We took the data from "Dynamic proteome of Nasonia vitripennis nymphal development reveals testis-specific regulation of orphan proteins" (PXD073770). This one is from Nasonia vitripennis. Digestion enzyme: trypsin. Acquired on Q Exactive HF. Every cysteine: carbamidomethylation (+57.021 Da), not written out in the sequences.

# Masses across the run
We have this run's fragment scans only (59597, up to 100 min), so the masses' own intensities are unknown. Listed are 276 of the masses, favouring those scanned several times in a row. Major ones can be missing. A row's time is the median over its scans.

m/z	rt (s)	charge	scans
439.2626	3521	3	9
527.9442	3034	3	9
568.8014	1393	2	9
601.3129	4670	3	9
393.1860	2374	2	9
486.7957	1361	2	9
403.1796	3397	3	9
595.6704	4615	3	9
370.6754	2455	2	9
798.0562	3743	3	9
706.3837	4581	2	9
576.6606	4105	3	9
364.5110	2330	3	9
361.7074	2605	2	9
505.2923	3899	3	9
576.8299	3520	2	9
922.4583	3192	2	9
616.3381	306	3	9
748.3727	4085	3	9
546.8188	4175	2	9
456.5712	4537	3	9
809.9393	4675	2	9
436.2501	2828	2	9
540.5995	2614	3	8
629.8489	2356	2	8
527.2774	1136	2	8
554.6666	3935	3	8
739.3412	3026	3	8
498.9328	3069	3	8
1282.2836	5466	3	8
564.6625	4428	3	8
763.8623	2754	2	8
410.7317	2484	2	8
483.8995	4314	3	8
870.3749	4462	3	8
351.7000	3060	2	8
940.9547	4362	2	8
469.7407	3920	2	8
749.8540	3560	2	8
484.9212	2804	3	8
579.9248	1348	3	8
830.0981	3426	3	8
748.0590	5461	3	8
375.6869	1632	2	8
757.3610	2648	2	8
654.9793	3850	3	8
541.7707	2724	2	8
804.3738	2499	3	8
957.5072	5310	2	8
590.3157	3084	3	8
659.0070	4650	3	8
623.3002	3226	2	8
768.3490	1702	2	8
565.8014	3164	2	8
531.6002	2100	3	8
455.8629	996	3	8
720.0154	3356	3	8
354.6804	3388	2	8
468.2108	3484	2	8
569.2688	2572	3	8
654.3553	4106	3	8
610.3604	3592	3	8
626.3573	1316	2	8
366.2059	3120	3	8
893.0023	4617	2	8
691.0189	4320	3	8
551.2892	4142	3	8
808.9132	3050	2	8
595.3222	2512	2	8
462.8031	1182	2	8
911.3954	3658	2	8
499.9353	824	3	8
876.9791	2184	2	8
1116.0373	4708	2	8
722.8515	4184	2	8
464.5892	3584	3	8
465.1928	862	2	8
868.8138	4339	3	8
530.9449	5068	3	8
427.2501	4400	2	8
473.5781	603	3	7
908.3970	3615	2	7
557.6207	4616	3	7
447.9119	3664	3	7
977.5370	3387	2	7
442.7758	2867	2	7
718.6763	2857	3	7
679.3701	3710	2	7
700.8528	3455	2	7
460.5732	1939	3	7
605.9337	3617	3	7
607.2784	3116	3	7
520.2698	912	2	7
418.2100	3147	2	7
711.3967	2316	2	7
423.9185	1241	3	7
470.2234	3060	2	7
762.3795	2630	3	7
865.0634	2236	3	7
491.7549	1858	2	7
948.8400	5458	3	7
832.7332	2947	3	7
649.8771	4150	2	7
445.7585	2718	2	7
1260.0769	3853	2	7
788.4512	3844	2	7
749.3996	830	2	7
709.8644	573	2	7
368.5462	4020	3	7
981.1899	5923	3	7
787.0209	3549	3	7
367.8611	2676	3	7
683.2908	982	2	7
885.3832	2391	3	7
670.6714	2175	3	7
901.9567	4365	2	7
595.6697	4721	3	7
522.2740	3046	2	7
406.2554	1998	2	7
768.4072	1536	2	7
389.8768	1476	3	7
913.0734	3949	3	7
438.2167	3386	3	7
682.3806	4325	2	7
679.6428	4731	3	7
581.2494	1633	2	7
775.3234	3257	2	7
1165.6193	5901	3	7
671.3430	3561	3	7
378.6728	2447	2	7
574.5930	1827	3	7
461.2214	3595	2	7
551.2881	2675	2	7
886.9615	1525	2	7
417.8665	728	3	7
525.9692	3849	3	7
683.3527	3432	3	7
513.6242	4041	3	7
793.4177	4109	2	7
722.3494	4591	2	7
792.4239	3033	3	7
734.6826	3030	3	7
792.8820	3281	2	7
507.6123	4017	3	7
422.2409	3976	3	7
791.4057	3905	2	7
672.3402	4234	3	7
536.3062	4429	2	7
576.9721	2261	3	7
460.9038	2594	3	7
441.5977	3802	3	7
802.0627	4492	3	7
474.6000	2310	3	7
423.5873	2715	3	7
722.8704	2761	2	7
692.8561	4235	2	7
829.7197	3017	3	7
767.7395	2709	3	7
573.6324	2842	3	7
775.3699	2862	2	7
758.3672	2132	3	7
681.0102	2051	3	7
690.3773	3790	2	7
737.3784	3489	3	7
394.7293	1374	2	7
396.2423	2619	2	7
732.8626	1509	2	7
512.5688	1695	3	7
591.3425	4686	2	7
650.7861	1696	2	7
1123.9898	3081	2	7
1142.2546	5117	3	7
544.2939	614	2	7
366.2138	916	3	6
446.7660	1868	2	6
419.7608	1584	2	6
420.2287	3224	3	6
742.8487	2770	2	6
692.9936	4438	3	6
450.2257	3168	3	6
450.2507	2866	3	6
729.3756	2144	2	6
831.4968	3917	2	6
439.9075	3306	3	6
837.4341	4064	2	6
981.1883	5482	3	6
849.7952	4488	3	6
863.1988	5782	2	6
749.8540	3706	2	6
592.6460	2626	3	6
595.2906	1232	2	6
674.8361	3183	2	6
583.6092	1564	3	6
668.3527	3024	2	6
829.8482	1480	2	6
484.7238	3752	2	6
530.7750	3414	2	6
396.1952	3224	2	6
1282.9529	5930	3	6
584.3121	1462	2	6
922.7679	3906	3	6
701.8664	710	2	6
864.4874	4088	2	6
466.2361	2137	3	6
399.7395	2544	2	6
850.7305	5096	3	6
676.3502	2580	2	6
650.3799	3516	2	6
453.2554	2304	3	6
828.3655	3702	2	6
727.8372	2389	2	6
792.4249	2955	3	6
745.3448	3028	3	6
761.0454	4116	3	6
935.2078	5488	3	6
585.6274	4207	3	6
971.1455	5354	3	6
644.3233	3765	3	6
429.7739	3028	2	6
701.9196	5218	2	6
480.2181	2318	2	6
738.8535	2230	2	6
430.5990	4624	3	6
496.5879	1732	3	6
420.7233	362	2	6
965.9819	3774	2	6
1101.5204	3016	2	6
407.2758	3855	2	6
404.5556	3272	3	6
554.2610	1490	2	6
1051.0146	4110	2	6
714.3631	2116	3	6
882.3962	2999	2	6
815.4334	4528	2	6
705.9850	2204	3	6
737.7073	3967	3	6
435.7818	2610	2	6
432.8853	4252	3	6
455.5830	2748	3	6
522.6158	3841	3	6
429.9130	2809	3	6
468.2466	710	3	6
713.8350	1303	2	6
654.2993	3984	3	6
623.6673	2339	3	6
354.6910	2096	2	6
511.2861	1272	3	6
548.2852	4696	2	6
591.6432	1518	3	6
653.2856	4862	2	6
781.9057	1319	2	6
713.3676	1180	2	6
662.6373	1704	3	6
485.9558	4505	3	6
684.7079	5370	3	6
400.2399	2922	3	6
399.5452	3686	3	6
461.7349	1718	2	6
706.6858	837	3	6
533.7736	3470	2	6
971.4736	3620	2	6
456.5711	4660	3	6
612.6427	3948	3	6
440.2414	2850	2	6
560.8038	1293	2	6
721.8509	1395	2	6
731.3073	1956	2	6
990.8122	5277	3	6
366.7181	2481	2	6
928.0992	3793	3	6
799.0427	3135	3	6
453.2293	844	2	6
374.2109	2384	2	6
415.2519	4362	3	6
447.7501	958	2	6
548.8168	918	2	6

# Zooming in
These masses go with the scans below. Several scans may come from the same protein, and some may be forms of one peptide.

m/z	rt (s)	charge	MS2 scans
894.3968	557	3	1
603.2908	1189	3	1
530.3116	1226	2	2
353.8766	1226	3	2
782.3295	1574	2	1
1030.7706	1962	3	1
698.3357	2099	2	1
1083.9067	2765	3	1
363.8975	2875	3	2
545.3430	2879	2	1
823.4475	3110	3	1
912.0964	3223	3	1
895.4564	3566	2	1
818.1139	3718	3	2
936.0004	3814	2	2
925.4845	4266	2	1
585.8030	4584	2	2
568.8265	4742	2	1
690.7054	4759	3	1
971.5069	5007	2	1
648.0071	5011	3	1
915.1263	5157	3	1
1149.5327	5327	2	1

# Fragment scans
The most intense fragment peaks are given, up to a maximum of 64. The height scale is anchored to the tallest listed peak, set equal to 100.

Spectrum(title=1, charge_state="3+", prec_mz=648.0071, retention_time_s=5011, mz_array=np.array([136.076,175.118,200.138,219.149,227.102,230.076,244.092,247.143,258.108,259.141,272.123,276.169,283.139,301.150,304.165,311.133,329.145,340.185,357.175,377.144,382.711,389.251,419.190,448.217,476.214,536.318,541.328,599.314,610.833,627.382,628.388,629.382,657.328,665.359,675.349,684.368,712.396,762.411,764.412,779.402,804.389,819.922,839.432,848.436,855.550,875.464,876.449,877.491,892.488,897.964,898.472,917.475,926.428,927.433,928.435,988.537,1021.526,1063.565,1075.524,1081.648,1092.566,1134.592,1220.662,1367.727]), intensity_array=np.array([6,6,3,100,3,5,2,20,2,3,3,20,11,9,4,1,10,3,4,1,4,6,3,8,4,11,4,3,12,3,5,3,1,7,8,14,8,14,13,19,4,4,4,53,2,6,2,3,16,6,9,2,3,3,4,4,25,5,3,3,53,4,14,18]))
Explained peaks: y1 (175.118), int(KA) (200.138), a2 (219.149), int(GDG) (230.076), int(NE) (244.092), b2 (247.143), y2-NH3 (259.141), int(VGD) (272.123), y2 (276.169), b3 (304.165), int(VGDG) (329.145), int(ELN) (357.175), y3 (389.251), b4 (419.190), a5 (448.217), b5 (476.214), y4 (536.318), y10^2 (610.833), y5 (665.359), y11^2 (684.368), y13^2 (762.411), y6 (779.402), y14^2 (819.922), y15-H2O^2 (839.432), y15^2 (848.436), y7-NH3 (875.464), y7 (892.488), y16^2 (897.964), y16^2+i (898.472), y8 (1021.526), y9 (1092.566), y10 (1220.662), y11 (1367.727)
Assignment: FVGDGVFKAELNEFLTR (secure, 99%)
Protein: 40S ribosomal protein S3 (100114225, A0A7M7GAL4)

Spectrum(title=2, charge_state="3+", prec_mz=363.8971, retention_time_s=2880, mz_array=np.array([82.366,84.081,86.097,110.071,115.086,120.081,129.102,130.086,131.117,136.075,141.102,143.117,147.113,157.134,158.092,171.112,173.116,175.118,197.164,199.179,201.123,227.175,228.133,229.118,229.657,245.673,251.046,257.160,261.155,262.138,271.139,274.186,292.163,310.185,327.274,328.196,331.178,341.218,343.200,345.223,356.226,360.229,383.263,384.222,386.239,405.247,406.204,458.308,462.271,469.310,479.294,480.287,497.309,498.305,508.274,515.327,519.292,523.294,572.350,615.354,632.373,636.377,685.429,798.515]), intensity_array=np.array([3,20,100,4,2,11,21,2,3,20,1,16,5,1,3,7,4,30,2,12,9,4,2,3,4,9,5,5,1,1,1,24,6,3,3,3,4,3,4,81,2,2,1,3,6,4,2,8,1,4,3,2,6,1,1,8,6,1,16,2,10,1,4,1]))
Explained peaks: K-NH3 immonium (84.081), L/I immonium (86.097), Y immonium (136.075), int(IG-CO) (143.117), y1-NH3 (158.092), int(IG) (171.112), y3^2 (173.116), y1 (175.118), int(LI-CO) (199.179), int(LI) (227.175), int(IGG) (228.133), y4^2 (229.657), y2-NH3 (257.160), y2 (274.186), b2 (292.163), y3-NH3 (328.196), int(LIGG) (341.218), y3 (345.223), b3 (405.247), y4 (458.308), y5-NH3 (498.305), y5 (515.327), y6 (572.350), b6 (632.373), y7 (685.429), y8 (798.515)
Assignment: YKLIGGLAVR (secure, 98%)
Protein: 40S ribosomal protein S3 (100114225, A0A7M7GAL4)

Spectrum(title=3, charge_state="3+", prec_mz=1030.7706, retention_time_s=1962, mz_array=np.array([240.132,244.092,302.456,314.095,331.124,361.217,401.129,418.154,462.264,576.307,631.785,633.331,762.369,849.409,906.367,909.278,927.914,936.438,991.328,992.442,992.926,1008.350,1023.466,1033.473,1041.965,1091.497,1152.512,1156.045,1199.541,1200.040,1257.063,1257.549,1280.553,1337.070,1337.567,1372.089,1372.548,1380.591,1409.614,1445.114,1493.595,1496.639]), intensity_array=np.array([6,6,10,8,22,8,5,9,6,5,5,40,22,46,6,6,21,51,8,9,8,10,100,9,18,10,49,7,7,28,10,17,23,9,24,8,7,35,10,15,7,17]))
Explained peaks: int(NE) (244.092), b3-NH3 (314.095), b3 (331.124), y3 (361.217), b4-NH3 (401.129), b4 (418.154), y4 (462.264), y5 (576.307), y12-H2O^2 (631.785), y6 (633.331), y7 (762.369), y8 (849.409), b8 (909.278), y17^2 (927.914), y9 (936.438), b9-NH3 (991.328), y18^2 (992.442), b9 (1008.350), y10 (1023.466), y19-NH3^2 (1033.473), y19^2 (1041.965), y20^2 (1091.497), y11 (1152.512), y21^2 (1156.045), y22^2 (1199.541), y23^2 (1257.063), y12 (1280.553), y24^2 (1337.070), y24^2+i (1337.567), y25-NH3^2 (1372.089), y25^2 (1380.591), y13 (1409.614), y26^2 (1445.114), b13 (1493.595), y14 (1496.639)
Assignment: SNESCDSEVVEKETSEQESSSEGNTSVR (secure, 99%)
Protein: RRM domain-containing protein (A0A7M7Q1L4)

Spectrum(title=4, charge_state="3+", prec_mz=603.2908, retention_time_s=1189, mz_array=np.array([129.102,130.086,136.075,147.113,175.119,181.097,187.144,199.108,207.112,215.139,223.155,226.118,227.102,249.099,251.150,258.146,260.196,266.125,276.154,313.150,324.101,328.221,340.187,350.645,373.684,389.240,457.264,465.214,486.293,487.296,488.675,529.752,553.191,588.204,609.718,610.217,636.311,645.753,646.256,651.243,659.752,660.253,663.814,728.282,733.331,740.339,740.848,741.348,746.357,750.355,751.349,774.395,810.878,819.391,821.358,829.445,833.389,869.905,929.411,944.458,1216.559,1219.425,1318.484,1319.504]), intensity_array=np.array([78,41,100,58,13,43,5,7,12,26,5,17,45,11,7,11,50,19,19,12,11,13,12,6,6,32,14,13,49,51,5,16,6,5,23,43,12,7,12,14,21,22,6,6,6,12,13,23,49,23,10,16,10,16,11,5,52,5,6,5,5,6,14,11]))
Explained peaks: y1 (175.119), a2 (223.155), b4^2 (226.118), b2 (251.150), y6^2 (373.684), y9^2 (529.752), b6 (636.311), b7-NH3 (733.331), y6 (746.357), b7 (750.355), y7 (833.389)
Assignment: HIEAANNPQSPNCVTR (probable, 90%)
Protein: Importin N-terminal domain-containing protein (A0A7M7Q0L3)

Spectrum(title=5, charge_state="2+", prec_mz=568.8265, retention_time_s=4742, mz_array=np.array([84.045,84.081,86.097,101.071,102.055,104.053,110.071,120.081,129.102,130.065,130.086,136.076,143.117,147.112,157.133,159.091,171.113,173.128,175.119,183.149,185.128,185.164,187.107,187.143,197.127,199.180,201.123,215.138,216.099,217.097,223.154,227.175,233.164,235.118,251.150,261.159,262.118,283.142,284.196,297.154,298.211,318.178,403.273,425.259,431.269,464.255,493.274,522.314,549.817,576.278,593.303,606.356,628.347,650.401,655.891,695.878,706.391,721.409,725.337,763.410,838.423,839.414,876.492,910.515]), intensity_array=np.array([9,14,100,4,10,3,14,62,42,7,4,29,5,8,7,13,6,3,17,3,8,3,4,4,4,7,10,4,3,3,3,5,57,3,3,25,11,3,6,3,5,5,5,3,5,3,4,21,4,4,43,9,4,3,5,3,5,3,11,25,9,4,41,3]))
Explained peaks: L/I immonium (86.097), F immonium (120.081), Y immonium (136.076), int(LG-CO) (143.117), int(LG) (171.113), y1 (175.119), int(IL-CO) (199.180), int(IL) (227.175), a2 (233.164), b2 (261.159), int(ILG) (284.196), y5^2 (297.154), a4 (403.273), b4 (431.269), y5-NH3 (576.278), y5 (593.303), y6 (706.391), y7 (763.410), y8 (876.492)
Assignment: FILGLPTYGR (secure, 99%)
Protein: GH18 domain-containing protein (A0A7M7H5J4)

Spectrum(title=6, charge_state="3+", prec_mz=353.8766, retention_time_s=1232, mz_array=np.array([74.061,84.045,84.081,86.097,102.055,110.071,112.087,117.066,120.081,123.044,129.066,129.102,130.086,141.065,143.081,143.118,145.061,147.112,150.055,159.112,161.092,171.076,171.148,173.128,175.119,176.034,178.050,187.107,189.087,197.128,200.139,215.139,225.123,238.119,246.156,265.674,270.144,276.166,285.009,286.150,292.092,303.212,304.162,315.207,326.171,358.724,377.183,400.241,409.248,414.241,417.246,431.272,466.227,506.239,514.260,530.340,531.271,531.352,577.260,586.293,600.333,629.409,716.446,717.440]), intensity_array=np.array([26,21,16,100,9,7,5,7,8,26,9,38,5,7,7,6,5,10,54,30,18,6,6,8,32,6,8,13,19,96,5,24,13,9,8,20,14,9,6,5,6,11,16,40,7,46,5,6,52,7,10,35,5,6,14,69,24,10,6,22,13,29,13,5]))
Explained peaks: T immonium (74.061), E-H2O immonium (84.045), K-NH3 immonium (84.081), L/I immonium (86.097), a1 (102.055), R-NH3 immonium (112.087), int(SV-CO) (159.112), int(TS-CO) (161.092), int(TS-H2O) (171.076), y1 (175.119), int(SV) (187.107), int(TS) (189.087), a2 (215.139), b2-H2O (225.123), y4^2 (265.674), y2 (303.212), y5^2 (315.207), b3-H2O (326.171), y6^2 (358.724), y7-H2O^2 (400.241), y7^2 (409.248), y3 (431.272), y4 (530.340), y5 (629.409), y6 (716.446)
Assignment: ELTSVVQKR (secure, 99%)
Protein: 40S ribosomal protein S3 (100114225, A0A7M7GAL4)

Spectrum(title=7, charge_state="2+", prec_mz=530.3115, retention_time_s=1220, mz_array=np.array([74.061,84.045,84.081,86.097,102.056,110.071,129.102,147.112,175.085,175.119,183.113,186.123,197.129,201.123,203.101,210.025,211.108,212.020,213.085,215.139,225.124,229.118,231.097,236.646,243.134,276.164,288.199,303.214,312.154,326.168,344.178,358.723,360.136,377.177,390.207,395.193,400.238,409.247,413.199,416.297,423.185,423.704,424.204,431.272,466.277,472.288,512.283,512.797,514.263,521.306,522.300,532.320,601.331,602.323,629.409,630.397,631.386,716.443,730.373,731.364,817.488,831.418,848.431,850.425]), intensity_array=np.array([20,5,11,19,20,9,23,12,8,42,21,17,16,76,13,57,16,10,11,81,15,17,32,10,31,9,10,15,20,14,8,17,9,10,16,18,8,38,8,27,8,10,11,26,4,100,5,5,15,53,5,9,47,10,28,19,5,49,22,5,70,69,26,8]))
The same neutral mass as scan 6, in a different charge state and at about the same time. The peaks in common include scan 6's y1, y2, y3, y5, y6, y6^2 and y7^2.
Explained peaks: T immonium (74.061), E-H2O immonium (84.045), K-NH3 immonium (84.081), L/I immonium (86.097), a1 (102.056), y1 (175.119), a2 (215.139), b2-H2O (225.124), b2 (243.134), y2 (303.214), b3-H2O (326.168), b3 (344.178), y6^2 (358.723), y7-H2O^2 (400.238), y7^2 (409.247), b4-H2O (413.199), y3 (431.272), precursor-H2O^2 (521.306), y5 (629.409), y6 (716.443), y7 (817.488)
Assignment: ELTSVVQKR (secure, 99%)
Protein: 40S ribosomal protein S3 (100114225, A0A7M7GAL4)
Looks chimeric with: EVTEEPVTR (2+, m/z 530.27): b2 (229.118), y2 (276.164), y4 (472.288), y5 (601.331), y6 (730.373), y7 (831.418)

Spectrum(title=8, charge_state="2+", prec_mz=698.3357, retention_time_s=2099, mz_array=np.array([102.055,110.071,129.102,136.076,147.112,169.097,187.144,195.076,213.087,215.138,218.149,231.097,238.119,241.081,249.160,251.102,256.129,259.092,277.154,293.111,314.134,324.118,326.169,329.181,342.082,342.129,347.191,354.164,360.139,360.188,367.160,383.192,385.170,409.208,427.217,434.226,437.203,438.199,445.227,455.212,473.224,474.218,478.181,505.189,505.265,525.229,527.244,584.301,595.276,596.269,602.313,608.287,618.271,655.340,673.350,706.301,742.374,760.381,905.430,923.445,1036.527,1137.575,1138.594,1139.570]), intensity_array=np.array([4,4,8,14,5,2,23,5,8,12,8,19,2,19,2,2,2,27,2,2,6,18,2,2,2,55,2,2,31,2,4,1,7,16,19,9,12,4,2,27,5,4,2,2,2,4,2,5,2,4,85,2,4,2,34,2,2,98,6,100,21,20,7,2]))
Explained peaks: a1 (102.055), y1-H2O (129.102), Y immonium (136.076), y1 (147.112), int(AP) (169.097), int(TL-CO) (187.144), int(TL) (215.138), y2 (218.149), a2 (231.097), int(SAP-H2O) (238.119), b2-H2O (241.081), int(LY-CO) (249.160), int(YS) (251.102), int(SAP) (256.129), b2 (259.092), int(LY) (277.154), y3-H2O (329.181), b3-H2O (342.129), y3 (347.191), b3 (360.139), int(PASE) (385.170), y4 (434.226), a4 (445.227), b4-H2O (455.212), b4 (473.224), y5 (505.265), y6-H2O (584.301), y6 (602.313), b5-H2O (618.271), y7-H2O (655.340), y7 (673.350), y8-H2O (742.374), y8 (760.381), y9-H2O (905.430), y9 (923.445), y10 (1036.527), y11 (1137.575)
Assignment: EETLYSAPASEAK (secure, 99%)
Protein: 40S ribosomal protein S3 (100114225, A0A7M7GAL4)

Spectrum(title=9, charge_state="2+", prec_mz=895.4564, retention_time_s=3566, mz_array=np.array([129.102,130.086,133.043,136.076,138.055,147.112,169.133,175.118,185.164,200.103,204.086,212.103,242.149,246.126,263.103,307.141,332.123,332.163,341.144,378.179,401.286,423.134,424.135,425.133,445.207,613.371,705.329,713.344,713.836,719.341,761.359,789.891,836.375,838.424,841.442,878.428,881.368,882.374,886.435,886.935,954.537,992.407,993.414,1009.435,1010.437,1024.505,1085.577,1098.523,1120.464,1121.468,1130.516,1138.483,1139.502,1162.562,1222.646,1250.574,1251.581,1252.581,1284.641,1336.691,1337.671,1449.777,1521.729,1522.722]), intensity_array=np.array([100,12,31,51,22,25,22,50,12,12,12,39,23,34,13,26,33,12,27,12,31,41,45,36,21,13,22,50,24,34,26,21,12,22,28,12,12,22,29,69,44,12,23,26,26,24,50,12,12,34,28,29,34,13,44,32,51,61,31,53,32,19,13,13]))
Explained peaks: y1 (175.118), b2 (212.103), b3 (341.144), y3 (401.286), y5 (613.371), b6 (705.329), y13^2 (789.891), b7 (836.375), y14^2 (838.424), y7 (841.442), precursor-H2O^2 (886.435), precursor-NH3^2 (886.935), y8 (954.537), y9 (1085.577), y10 (1222.646), y11 (1336.691), y12 (1449.777)
Assignment: NPEINHMLNNPDLLR (secure, 99%)
Protein: Ubiquilin-like protein (100114641, A0A7M7HEF8)

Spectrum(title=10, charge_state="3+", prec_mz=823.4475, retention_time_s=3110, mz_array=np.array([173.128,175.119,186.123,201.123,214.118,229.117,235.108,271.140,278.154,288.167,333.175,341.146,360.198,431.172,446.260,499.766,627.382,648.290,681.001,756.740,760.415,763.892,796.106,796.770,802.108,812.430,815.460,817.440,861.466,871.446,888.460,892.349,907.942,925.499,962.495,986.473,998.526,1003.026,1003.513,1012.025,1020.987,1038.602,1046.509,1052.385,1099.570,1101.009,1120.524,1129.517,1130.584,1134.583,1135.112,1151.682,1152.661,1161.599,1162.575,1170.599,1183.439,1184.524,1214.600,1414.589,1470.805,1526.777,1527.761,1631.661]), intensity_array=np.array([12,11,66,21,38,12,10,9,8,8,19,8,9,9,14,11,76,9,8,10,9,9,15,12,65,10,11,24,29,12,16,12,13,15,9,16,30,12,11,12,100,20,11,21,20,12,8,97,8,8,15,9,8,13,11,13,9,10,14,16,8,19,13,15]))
Explained peaks: a2 (173.128), b2 (201.123), y3 (333.175), y4 (446.260), y9^2 (499.766), y20^3 (756.740), y7 (760.415), y14-NH3^2 (763.892), precursor-CH4SO^3 (802.108), b7 (812.430), precursor-H2O^3 (817.440), y8 (861.466), b8 (925.499), b17^2 (962.495), y9 (998.526), b18-H2O^2 (1003.026), b18-NH3^2 (1003.513), b18^2 (1012.025), b9 (1038.602), y10 (1099.570), y20^2 (1134.583), b10 (1151.682), b21^2 (1161.599), y11 (1170.599), b13 (1470.805), y14-NH3 (1526.777)
Assignment: VTPQRTEIILM(ox)ATHTQSVLGEK (secure, 99%)
Protein: 40S ribosomal protein S3 (100114225, A0A7M7GAL4)
Looks chimeric with: NVGCPENSSPSKDIDEDPLLER (3+, m/z 824.39): y1 (175.119), b2 (214.118), b3 (271.140), b4 (431.172), y5 (627.382), y7 (871.446), y8 (986.473)

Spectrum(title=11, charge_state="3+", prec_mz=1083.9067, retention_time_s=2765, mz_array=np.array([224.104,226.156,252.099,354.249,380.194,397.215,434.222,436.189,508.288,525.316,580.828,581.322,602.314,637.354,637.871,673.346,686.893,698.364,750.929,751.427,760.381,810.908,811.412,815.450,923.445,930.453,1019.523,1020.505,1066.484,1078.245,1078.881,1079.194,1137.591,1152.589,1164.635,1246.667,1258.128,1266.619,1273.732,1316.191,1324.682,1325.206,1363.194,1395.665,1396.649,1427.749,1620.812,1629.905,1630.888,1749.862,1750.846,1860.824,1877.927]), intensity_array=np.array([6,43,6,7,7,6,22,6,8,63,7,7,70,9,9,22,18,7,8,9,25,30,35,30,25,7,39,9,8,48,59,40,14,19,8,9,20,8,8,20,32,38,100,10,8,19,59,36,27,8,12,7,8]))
Against scan 8, this peptide measures about 1854.04 Da heavier. Recurring here: that scan's y4, y6, y7, y8, y9 and y11.
Explained peaks: int(PK) (226.156), b3-NH3 (252.099), int(PKK) (354.249), b4-NH3 (380.194), b4 (397.215), y4 (434.222), b5-NH3 (508.288), b5 (525.316), b11^2 (580.828), y6 (602.314), y7 (673.346), b13^2 (686.893), b14^2 (750.929), b14^2+i (751.427), y8 (760.381), y15^2 (810.908), y15^2+i (811.412), b15^2 (815.450), y9 (923.445), y17-H2O^2 (930.453), y10-NH3 (1019.523), precursor-NH3^3 (1078.245), y11 (1137.591), y23^2 (1258.128), y12 (1266.619), b12 (1273.732), b24-NH3^2 (1316.191), b24^2 (1324.682), y25^2 (1363.194), y13 (1395.665), y15 (1620.812), b15 (1629.905), y16 (1749.862), y17 (1877.927)
Assignment: NGPKKPLPDNVIVQEPKEETLYSAPASEAK (secure, 99%)
Protein: 40S ribosomal protein S3 (100114225, A0A7M7GAL4)

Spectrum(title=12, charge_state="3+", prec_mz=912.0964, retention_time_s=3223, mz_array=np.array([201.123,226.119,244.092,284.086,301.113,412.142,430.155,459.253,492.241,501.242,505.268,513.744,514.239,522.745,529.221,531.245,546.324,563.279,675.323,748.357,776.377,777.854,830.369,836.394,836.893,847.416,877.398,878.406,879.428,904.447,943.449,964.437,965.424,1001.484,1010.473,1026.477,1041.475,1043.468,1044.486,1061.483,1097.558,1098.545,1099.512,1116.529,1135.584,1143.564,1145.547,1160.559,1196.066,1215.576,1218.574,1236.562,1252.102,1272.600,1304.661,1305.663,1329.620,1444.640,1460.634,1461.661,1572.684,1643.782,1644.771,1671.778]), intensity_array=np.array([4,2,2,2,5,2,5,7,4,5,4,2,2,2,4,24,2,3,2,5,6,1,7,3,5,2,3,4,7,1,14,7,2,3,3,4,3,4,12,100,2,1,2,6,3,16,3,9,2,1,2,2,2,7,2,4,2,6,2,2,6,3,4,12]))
Explained peaks: int(TV) (201.123), int(NE) (244.092), int(GDQ) (301.113), int(EGDQ) (430.155), y5 (505.268), b9-H2O^2 (513.744), b9-NH3^2 (514.239), b9^2 (522.745), y10^2 (531.245), b10-H2O^2 (563.279), y7 (748.357), b14-H2O^2 (777.854), b7 (830.369), b15^2 (836.394), b15^2+i (836.893), y8 (877.398), y8+i (878.406), b8 (943.449), y9 (964.437), b9-H2O (1026.477), b19-NH3^2 (1041.475), y10-H2O (1043.468), b9 (1044.486), y10 (1061.483), b10 (1143.564), y11 (1160.559), b11 (1272.600), b12 (1329.620), b13 (1444.640), y14 (1460.634), b14 (1572.684), a15 (1643.782), b15 (1671.778)
Assignment: DDSRLNEITVEGDQVPSENESSGVR with an M+2 precursor (secure, 99%)
Protein: Importin N-terminal domain-containing protein (A0A7M7Q0L3)

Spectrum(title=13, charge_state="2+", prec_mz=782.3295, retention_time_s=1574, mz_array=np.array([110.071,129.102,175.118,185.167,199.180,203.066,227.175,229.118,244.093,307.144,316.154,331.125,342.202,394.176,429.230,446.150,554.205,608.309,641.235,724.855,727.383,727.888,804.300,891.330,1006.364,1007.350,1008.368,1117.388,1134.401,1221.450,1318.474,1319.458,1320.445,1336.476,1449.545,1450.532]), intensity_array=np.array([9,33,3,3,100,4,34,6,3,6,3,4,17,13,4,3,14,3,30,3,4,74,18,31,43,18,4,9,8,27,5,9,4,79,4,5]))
Explained peaks: y1-H2O (129.102), a2 (199.180), int(DS) (203.066), b2 (227.175), int(ID) (229.118), int(QD) (244.093), y2 (307.144), int(DSQ) (331.125), b3 (342.202), y3 (394.176), b4 (429.230), int(DSQD) (446.150), y4 (554.205), y5 (641.235), y6 (804.300), y7 (891.330), y8 (1006.364), y9-NH3 (1117.388), y9 (1134.401), y10 (1221.450), y11-H2O (1318.474), y11-NH3 (1319.458), y11 (1336.476), y12 (1449.545)
Assignment: IIDSQDSYSCSCK with an M+1 precursor (secure, 99%)
Protein: C-type lectin domain-containing protein (100115253, A0A7M7Q8L2)

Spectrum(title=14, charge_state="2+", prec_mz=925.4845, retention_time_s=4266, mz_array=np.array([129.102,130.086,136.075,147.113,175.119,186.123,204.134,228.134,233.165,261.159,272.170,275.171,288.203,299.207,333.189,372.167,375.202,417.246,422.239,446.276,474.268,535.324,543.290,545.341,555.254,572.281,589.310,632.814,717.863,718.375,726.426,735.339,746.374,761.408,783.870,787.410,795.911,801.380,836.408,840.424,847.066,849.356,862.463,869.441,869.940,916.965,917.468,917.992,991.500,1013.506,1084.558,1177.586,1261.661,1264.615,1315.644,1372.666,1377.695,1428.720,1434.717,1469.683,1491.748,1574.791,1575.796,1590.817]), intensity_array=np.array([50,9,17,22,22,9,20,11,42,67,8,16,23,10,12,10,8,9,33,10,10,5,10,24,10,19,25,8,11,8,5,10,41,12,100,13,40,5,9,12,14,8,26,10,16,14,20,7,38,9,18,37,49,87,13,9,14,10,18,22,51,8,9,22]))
Explained peaks: y1-H2O (129.102), y1-NH3 (130.086), y1 (147.113), y2-H2O (186.123), y2 (204.134), y3 (275.171), y4 (422.239), y5 (535.324), b5-NH3 (572.281), b5 (589.310), b7 (801.380), precursor-NH3^2 (916.965), precursor-NH3^2+i (917.468), y11 (1261.661), b11 (1315.644), b12 (1428.720), y14 (1574.791), b13 (1575.796)
Assignment: KFNAQPDQLCLIFAGK (secure, 99%)
Protein: Ubiquilin-like protein (100114641, A0A7M7HEF8)

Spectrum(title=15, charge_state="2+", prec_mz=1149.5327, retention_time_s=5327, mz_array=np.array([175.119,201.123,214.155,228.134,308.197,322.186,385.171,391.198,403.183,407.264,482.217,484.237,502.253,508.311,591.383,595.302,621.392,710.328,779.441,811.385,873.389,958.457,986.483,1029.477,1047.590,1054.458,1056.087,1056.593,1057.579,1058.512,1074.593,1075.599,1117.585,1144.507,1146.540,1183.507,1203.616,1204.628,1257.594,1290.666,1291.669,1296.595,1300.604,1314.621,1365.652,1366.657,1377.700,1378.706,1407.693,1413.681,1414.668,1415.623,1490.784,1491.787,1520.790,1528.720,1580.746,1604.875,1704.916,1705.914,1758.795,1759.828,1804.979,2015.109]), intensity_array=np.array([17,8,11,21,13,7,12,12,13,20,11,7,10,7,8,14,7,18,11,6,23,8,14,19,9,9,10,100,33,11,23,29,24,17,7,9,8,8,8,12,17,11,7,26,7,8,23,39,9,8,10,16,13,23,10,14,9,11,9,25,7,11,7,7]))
Explained peaks: no assignments
Assignment: no reliable match

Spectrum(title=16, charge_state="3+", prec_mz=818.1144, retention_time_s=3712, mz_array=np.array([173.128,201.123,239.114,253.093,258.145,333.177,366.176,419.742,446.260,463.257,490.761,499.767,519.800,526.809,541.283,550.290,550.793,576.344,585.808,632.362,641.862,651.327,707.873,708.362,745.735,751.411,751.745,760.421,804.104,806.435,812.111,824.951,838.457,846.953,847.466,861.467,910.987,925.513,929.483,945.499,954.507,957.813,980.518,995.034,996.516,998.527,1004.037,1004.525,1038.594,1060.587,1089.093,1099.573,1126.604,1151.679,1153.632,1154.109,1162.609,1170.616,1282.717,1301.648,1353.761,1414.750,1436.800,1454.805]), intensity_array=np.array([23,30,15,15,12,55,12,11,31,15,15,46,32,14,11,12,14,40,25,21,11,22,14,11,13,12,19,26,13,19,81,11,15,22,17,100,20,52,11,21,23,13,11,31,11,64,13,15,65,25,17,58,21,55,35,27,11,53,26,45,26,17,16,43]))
Compared with scan 10, the neutral mass is about 16.00 Da lighter. The peaks in common include scan 10's y3, y4, y7, y8, y9, y9^2, y10 and y11. Moved by the same mass, divided by the ion's charge: scan 10's b13 to 1454.805, b17^2 to 954.507, b18^2 to 1004.037, y20^2 to 1126.604, y20^3 to 751.411.
Explained peaks: a2 (173.128), b2 (201.123), int(TH) (239.114), y2-H2O (258.145), y3 (333.177), y4 (446.260), b8^2 (463.257), y9-H2O^2 (490.761), y9^2 (499.767), b9^2 (519.800), y10-H2O^2 (541.283), y10^2 (550.290), y10^2+i (550.793), b10^2 (576.344), y11^2 (585.808), y6 (632.362), b11^2 (641.862), y12^2 (651.327), y13^2 (707.873), y20^3 (751.411), y20^3+i (751.745), y7 (760.421), precursor-H2O^3 (812.111), b15^2 (846.953), y8 (861.467), b16^2 (910.987), b8 (925.513), b17-H2O^2 (945.499), b17^2 (954.507), y9-H2O (980.518), b18-H2O^2 (995.034), y9 (998.527), b18^2 (1004.037), b9 (1038.594), b19^2 (1060.587), b20^2 (1089.093), y10 (1099.573), y20^2 (1126.604), b10 (1151.679), y11 (1170.616), b11 (1282.717), y12 (1301.648), b12 (1353.761), y13 (1414.750), b13-H2O (1436.800), b13 (1454.805)
Assignment: VTPQRTEIILMATHTQSVLGEK (secure, 99%)
Protein: 40S ribosomal protein S3 (100114225, A0A7M7GAL4)

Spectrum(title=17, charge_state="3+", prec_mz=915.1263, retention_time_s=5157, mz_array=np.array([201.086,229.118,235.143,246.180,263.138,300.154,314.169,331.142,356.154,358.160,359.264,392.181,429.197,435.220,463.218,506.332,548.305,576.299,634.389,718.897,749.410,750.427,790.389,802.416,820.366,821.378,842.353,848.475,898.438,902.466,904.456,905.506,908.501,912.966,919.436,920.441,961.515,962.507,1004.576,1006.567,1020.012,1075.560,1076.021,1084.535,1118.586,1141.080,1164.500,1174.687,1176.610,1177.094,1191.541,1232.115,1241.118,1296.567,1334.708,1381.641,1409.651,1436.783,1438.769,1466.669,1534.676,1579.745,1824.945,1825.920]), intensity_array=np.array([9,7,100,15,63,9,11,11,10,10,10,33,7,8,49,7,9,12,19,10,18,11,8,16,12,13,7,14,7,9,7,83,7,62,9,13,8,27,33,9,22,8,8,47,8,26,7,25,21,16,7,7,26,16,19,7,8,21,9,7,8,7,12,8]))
Explained peaks: no assignments
Assignment: unassigned

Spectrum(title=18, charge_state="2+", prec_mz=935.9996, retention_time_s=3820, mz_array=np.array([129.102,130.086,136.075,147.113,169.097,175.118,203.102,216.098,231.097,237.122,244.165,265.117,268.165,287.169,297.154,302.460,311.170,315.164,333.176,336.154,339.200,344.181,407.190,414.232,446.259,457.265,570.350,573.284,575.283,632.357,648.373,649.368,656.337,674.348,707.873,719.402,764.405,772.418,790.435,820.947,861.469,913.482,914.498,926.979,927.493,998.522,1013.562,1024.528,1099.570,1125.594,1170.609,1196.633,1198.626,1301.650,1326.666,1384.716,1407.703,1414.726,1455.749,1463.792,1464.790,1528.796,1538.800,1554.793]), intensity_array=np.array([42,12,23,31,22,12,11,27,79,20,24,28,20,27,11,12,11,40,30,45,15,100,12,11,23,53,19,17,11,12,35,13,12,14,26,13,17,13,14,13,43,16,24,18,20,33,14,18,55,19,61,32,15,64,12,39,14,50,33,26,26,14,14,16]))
Against scan 16, this peptide measures about 581.34 Da lighter. The peaks in common include that scan's y6, y8, y9, y10, y11, y12, y13 and y13^2. Moved by the same mass: scan 16's b8 to 344.181 (b3 here), b9 to 457.265 (b4 here), b10 to 570.350 (b5 here), b12 to 772.418 (b7 here).
Explained peaks: y1-H2O (129.102), y1-NH3 (130.086), y1 (147.113), a2 (203.102), int(QS) (216.098), b2 (231.097), y3-H2O (315.164), y3 (333.176), b3 (344.181), y4 (446.259), b4 (457.265), b5 (570.350), y6 (632.357), y13^2 (707.873), y14^2 (764.405), b7 (772.418), y15^2 (820.947), y8 (861.469), precursor-H2O^2 (926.979), precursor-NH3^2 (927.493), y9 (998.522), y10 (1099.570), y11 (1170.609), y12 (1301.650), b12 (1326.666), y13 (1414.726), b14 (1538.800)
Assignment: TEIILMATHTQSVLGEK (secure, 99%)
Protein: 40S ribosomal protein S3 (100114225, A0A7M7GAL4)

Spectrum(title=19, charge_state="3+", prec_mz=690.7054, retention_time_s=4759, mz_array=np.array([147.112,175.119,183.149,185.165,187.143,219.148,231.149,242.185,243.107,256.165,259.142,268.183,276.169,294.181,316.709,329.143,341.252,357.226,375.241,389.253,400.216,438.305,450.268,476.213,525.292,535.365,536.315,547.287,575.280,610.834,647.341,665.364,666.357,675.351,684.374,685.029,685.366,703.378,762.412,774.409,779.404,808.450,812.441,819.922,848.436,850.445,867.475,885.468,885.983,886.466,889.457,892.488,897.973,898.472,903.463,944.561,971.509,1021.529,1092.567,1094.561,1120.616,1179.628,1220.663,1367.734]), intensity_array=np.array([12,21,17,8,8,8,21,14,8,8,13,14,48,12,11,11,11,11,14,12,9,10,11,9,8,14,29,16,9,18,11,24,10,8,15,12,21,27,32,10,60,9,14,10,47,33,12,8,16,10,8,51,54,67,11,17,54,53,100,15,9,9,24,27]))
Compared with scan 1, this peptide measures about 128.09 Da heavier. Recurring here: that scan's y9, y10, y10^2, y11, y11^2, y13^2, y14^2 and y15^2. Moved by the same mass: scan 1's b2 to 375.241 (b3 here), b4 to 547.287 (b5 here).
Explained peaks: y1 (175.119), b2-NH3 (259.142), b2 (276.169), int(VGDG) (329.143), b3-H2O (357.226), b3 (375.241), y3 (389.253), b10^2 (525.292), y4 (536.315), b5 (547.287), y10^2 (610.834), y5 (665.364), y11^2 (684.374), precursor-NH3^3 (685.029), b7-H2O (685.366), b7 (703.378), y13^2 (762.412), y6 (779.404), y14^2 (819.922), y15^2 (848.436), b8 (850.445), b16-NH3^2 (889.457), y7 (892.488), b16^2 (897.973), b16^2+i (898.472), y17^2 (971.509), y8 (1021.529), y9 (1092.567), y10 (1220.663), y11 (1367.734)
Assignment: KFVGDGVFKAELNEFLTR (secure, 99%)
Protein: 40S ribosomal protein S3 (100114225, A0A7M7GAL4)

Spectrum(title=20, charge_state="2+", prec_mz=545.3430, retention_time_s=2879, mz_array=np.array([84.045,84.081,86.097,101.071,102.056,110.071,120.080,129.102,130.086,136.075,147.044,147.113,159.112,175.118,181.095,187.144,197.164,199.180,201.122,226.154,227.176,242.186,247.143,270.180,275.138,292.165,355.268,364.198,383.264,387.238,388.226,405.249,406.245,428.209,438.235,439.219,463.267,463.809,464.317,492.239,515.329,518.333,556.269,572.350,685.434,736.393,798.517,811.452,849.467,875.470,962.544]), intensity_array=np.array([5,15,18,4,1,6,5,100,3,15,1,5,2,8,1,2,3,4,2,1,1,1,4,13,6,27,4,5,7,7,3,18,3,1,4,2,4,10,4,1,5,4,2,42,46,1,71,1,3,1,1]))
The same neutral mass as scan 2, at another charge and at about the same time. Recurring here: that scan's b2, b3, y1, y5, y6, y7 and y8.
Explained peaks: K-NH3 immonium (84.081), L/I immonium (86.097), Y immonium (136.075), y1 (175.118), int(LI-CO) (199.180), int(LI) (227.176), int(KL) (242.186), b2-NH3 (275.138), b2 (292.165), int(KLI) (355.268), b3-H2O (387.238), b3-NH3 (388.226), b3 (405.249), y9^2 (463.809), y5 (515.329), b4 (518.333), y6 (572.350), y7 (685.434), y8 (798.517)
Assignment: YKLIGGLAVR (secure, 99%)
Protein: 40S ribosomal protein S3 (100114225, A0A7M7GAL4)

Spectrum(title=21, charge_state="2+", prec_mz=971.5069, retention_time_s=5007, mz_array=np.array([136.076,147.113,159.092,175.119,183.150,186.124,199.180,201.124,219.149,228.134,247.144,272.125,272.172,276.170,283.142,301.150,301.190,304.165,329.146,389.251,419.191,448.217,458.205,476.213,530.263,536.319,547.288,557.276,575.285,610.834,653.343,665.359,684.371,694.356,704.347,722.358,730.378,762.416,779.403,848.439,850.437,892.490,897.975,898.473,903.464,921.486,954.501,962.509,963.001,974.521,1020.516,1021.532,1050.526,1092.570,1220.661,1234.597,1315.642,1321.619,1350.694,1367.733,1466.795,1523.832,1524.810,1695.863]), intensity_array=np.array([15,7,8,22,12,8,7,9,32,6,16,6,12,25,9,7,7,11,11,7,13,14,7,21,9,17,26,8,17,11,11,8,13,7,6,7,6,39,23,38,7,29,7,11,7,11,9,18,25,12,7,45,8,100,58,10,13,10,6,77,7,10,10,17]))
Same neutral mass as scan 1, at another charge and at about the same time. The peaks in common include scan 1's y9, y10, y10^2, y11, y11^2, y13^2, y15^2 and y16^2.
Explained peaks: y1 (175.119), a2 (219.149), int(LN) (228.134), b2 (247.144), int(VGD) (272.125), y2 (276.170), b3 (304.165), int(VGDG) (329.146), y3 (389.251), b4 (419.191), a5 (448.217), b5-H2O (458.205), b5 (476.213), y4 (536.319), a6 (547.288), b6-H2O (557.276), b6 (575.285), y10^2 (610.834), y5 (665.359), y11^2 (684.371), a7 (694.356), b7-H2O (704.347), b7 (722.358), y13^2 (762.416), y6 (779.403), y15^2 (848.439), b8 (850.437), y7 (892.490), y16^2 (897.975), y16^2+i (898.473), b9-H2O (903.464), b9 (921.486), precursor-H2O^2 (962.509), precursor-NH3^2 (963.001), y8 (1021.532), b10 (1050.526), y9 (1092.570), y10 (1220.661), y11-NH3 (1350.694), y11 (1367.733), y12 (1466.795), y13 (1523.832), y15 (1695.863)
Assignment: FVGDGVFKAELNEFLTR (secure, 99%)
Protein: 40S ribosomal protein S3 (100114225, A0A7M7GAL4)

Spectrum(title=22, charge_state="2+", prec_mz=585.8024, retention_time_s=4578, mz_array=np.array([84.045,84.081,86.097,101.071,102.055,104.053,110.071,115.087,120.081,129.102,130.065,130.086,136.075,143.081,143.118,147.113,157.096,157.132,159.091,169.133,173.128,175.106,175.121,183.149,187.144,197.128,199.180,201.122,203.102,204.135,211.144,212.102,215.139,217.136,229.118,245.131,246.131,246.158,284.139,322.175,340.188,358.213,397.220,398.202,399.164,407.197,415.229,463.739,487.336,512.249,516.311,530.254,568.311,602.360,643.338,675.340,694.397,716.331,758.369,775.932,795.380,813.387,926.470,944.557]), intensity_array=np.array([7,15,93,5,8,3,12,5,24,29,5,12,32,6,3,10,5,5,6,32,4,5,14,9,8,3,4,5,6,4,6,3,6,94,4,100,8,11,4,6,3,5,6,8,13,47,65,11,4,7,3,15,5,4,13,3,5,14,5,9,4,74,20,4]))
Explained peaks: K-NH3 immonium (84.081), L/I immonium (86.097), M immonium (104.053), y1-H2O (129.102), y1-NH3 (130.086), y1 (147.113), W immonium (159.091), int(LP-CO) (183.149), y2 (204.135), int(LP) (211.144), int(PN) (212.102), a2 (217.136), b2 (245.131), int(PW) (284.139), b3 (358.213), y4-H2O (397.220), y4-NH3 (398.202), int(PWD) (399.164), y7^2 (407.197), y4 (415.229), y8^2 (463.739), y5-H2O (512.249), y5 (530.254), y6 (716.331), y7-H2O (795.380), y7 (813.387), y8 (926.470)
Assignment: IMLPWDPNGK (secure, 99%)
Protein: 40S ribosomal protein S3 (100114225, A0A7M7GAL4)

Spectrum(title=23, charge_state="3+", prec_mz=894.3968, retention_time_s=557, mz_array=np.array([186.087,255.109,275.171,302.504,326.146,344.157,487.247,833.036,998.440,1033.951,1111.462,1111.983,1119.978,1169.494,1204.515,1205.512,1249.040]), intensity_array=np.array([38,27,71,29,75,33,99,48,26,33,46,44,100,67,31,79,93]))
Explained peaks: b2 (186.087), b3-H2O (255.109), y2 (275.171), b4-H2O (326.146), b4 (344.157), y4 (487.247), y17^2 (998.440), b19^2 (1033.951), b11-H2O (1111.462), y19^2 (1119.978)
Assignment: NASAVNESNQNKENHADNEQPDQK (probable, 90%)
Protein: RRM domain-containing protein (A0A7M7Q1L4)

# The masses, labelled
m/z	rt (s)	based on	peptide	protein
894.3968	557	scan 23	NASAVNESNQNKENHADNEQPDQK	RRM domain-containing protein (A0A7M7Q1L4)
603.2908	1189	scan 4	HIEAANNPQSPNCVTR	Importin N-terminal domain-containing protein (A0A7M7Q0L3)
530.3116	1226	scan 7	ELTSVVQKR	40S ribosomal protein S3 (A0A7M7GAL4)
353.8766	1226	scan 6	ELTSVVQKR	40S ribosomal protein S3 (A0A7M7GAL4)
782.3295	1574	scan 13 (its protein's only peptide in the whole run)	IIDSQDSYSCSCK with an M+1 precursor	C-type lectin domain-containing protein (A0A7M7Q8L2) (rests on one peptide)
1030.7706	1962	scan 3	SNESCDSEVVEKETSEQESSSEGNTSVR	RRM domain-containing protein (A0A7M7Q1L4)
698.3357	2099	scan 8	EETLYSAPASEAK	40S ribosomal protein S3 (A0A7M7GAL4)
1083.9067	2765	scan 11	NGPKKPLPDNVIVQEPKEETLYSAPASEAK	40S ribosomal protein S3 (A0A7M7GAL4)
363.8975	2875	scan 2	YKLIGGLAVR	40S ribosomal protein S3 (A0A7M7GAL4)
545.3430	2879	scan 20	YKLIGGLAVR	40S ribosomal protein S3 (A0A7M7GAL4)
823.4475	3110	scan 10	VTPQRTEIILM(ox)ATHTQSVLGEK	40S ribosomal protein S3 (A0A7M7GAL4)
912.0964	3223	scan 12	DDSRLNEITVEGDQVPSENESSGVR with an M+2 precursor	Importin N-terminal domain-containing protein (A0A7M7Q0L3)
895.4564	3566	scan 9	NPEINHMLNNPDLLR	Ubiquilin-like protein (A0A7M7HEF8)
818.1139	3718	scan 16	VTPQRTEIILMATHTQSVLGEK	40S ribosomal protein S3 (A0A7M7GAL4)
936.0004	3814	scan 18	TEIILMATHTQSVLGEK	40S ribosomal protein S3 (A0A7M7GAL4)
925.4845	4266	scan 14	KFNAQPDQLCLIFAGK	Ubiquilin-like protein (A0A7M7HEF8)
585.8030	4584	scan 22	IMLPWDPNGK	40S ribosomal protein S3 (A0A7M7GAL4)
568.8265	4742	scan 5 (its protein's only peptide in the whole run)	FILGLPTYGR	GH18 domain-containing protein (A0A7M7H5J4) (rests on one peptide)
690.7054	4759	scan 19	KFVGDGVFKAELNEFLTR	40S ribosomal protein S3 (A0A7M7GAL4)
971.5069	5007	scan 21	FVGDGVFKAELNEFLTR	40S ribosomal protein S3 (A0A7M7GAL4)
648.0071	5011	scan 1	FVGDGVFKAELNEFLTR	40S ribosomal protein S3 (A0A7M7GAL4)
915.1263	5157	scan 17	no label	-
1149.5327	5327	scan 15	no label	-

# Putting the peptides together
- Scans 1, 2, 6, 7, 8, 10, 11, 16, 18, 19, 20, 21 and 22: 9 peptides of 40S ribosomal protein S3 (100114225, A0A7M7GAL4). These scans cover residues 11-28, 42-63, 69-77, 108-117 and 189-228 of its 242 residues.
- Scans 3 and 23: 2 peptides of RRM domain-containing protein (A0A7M7Q1L4). These scans cover residues 328-355 and 547-570 of its 931 residues.
- Scans 4 and 12: 2 peptides of Importin N-terminal domain-containing protein (A0A7M7Q0L3). These scans cover residues 418-433 and 874-898 of its 1029 residues.
- Scans 9 and 14: 2 peptides of Ubiquilin-like protein (100114641, A0A7M7HEF8). These scans cover residues 42-57 and 183-197 of its 532 residues.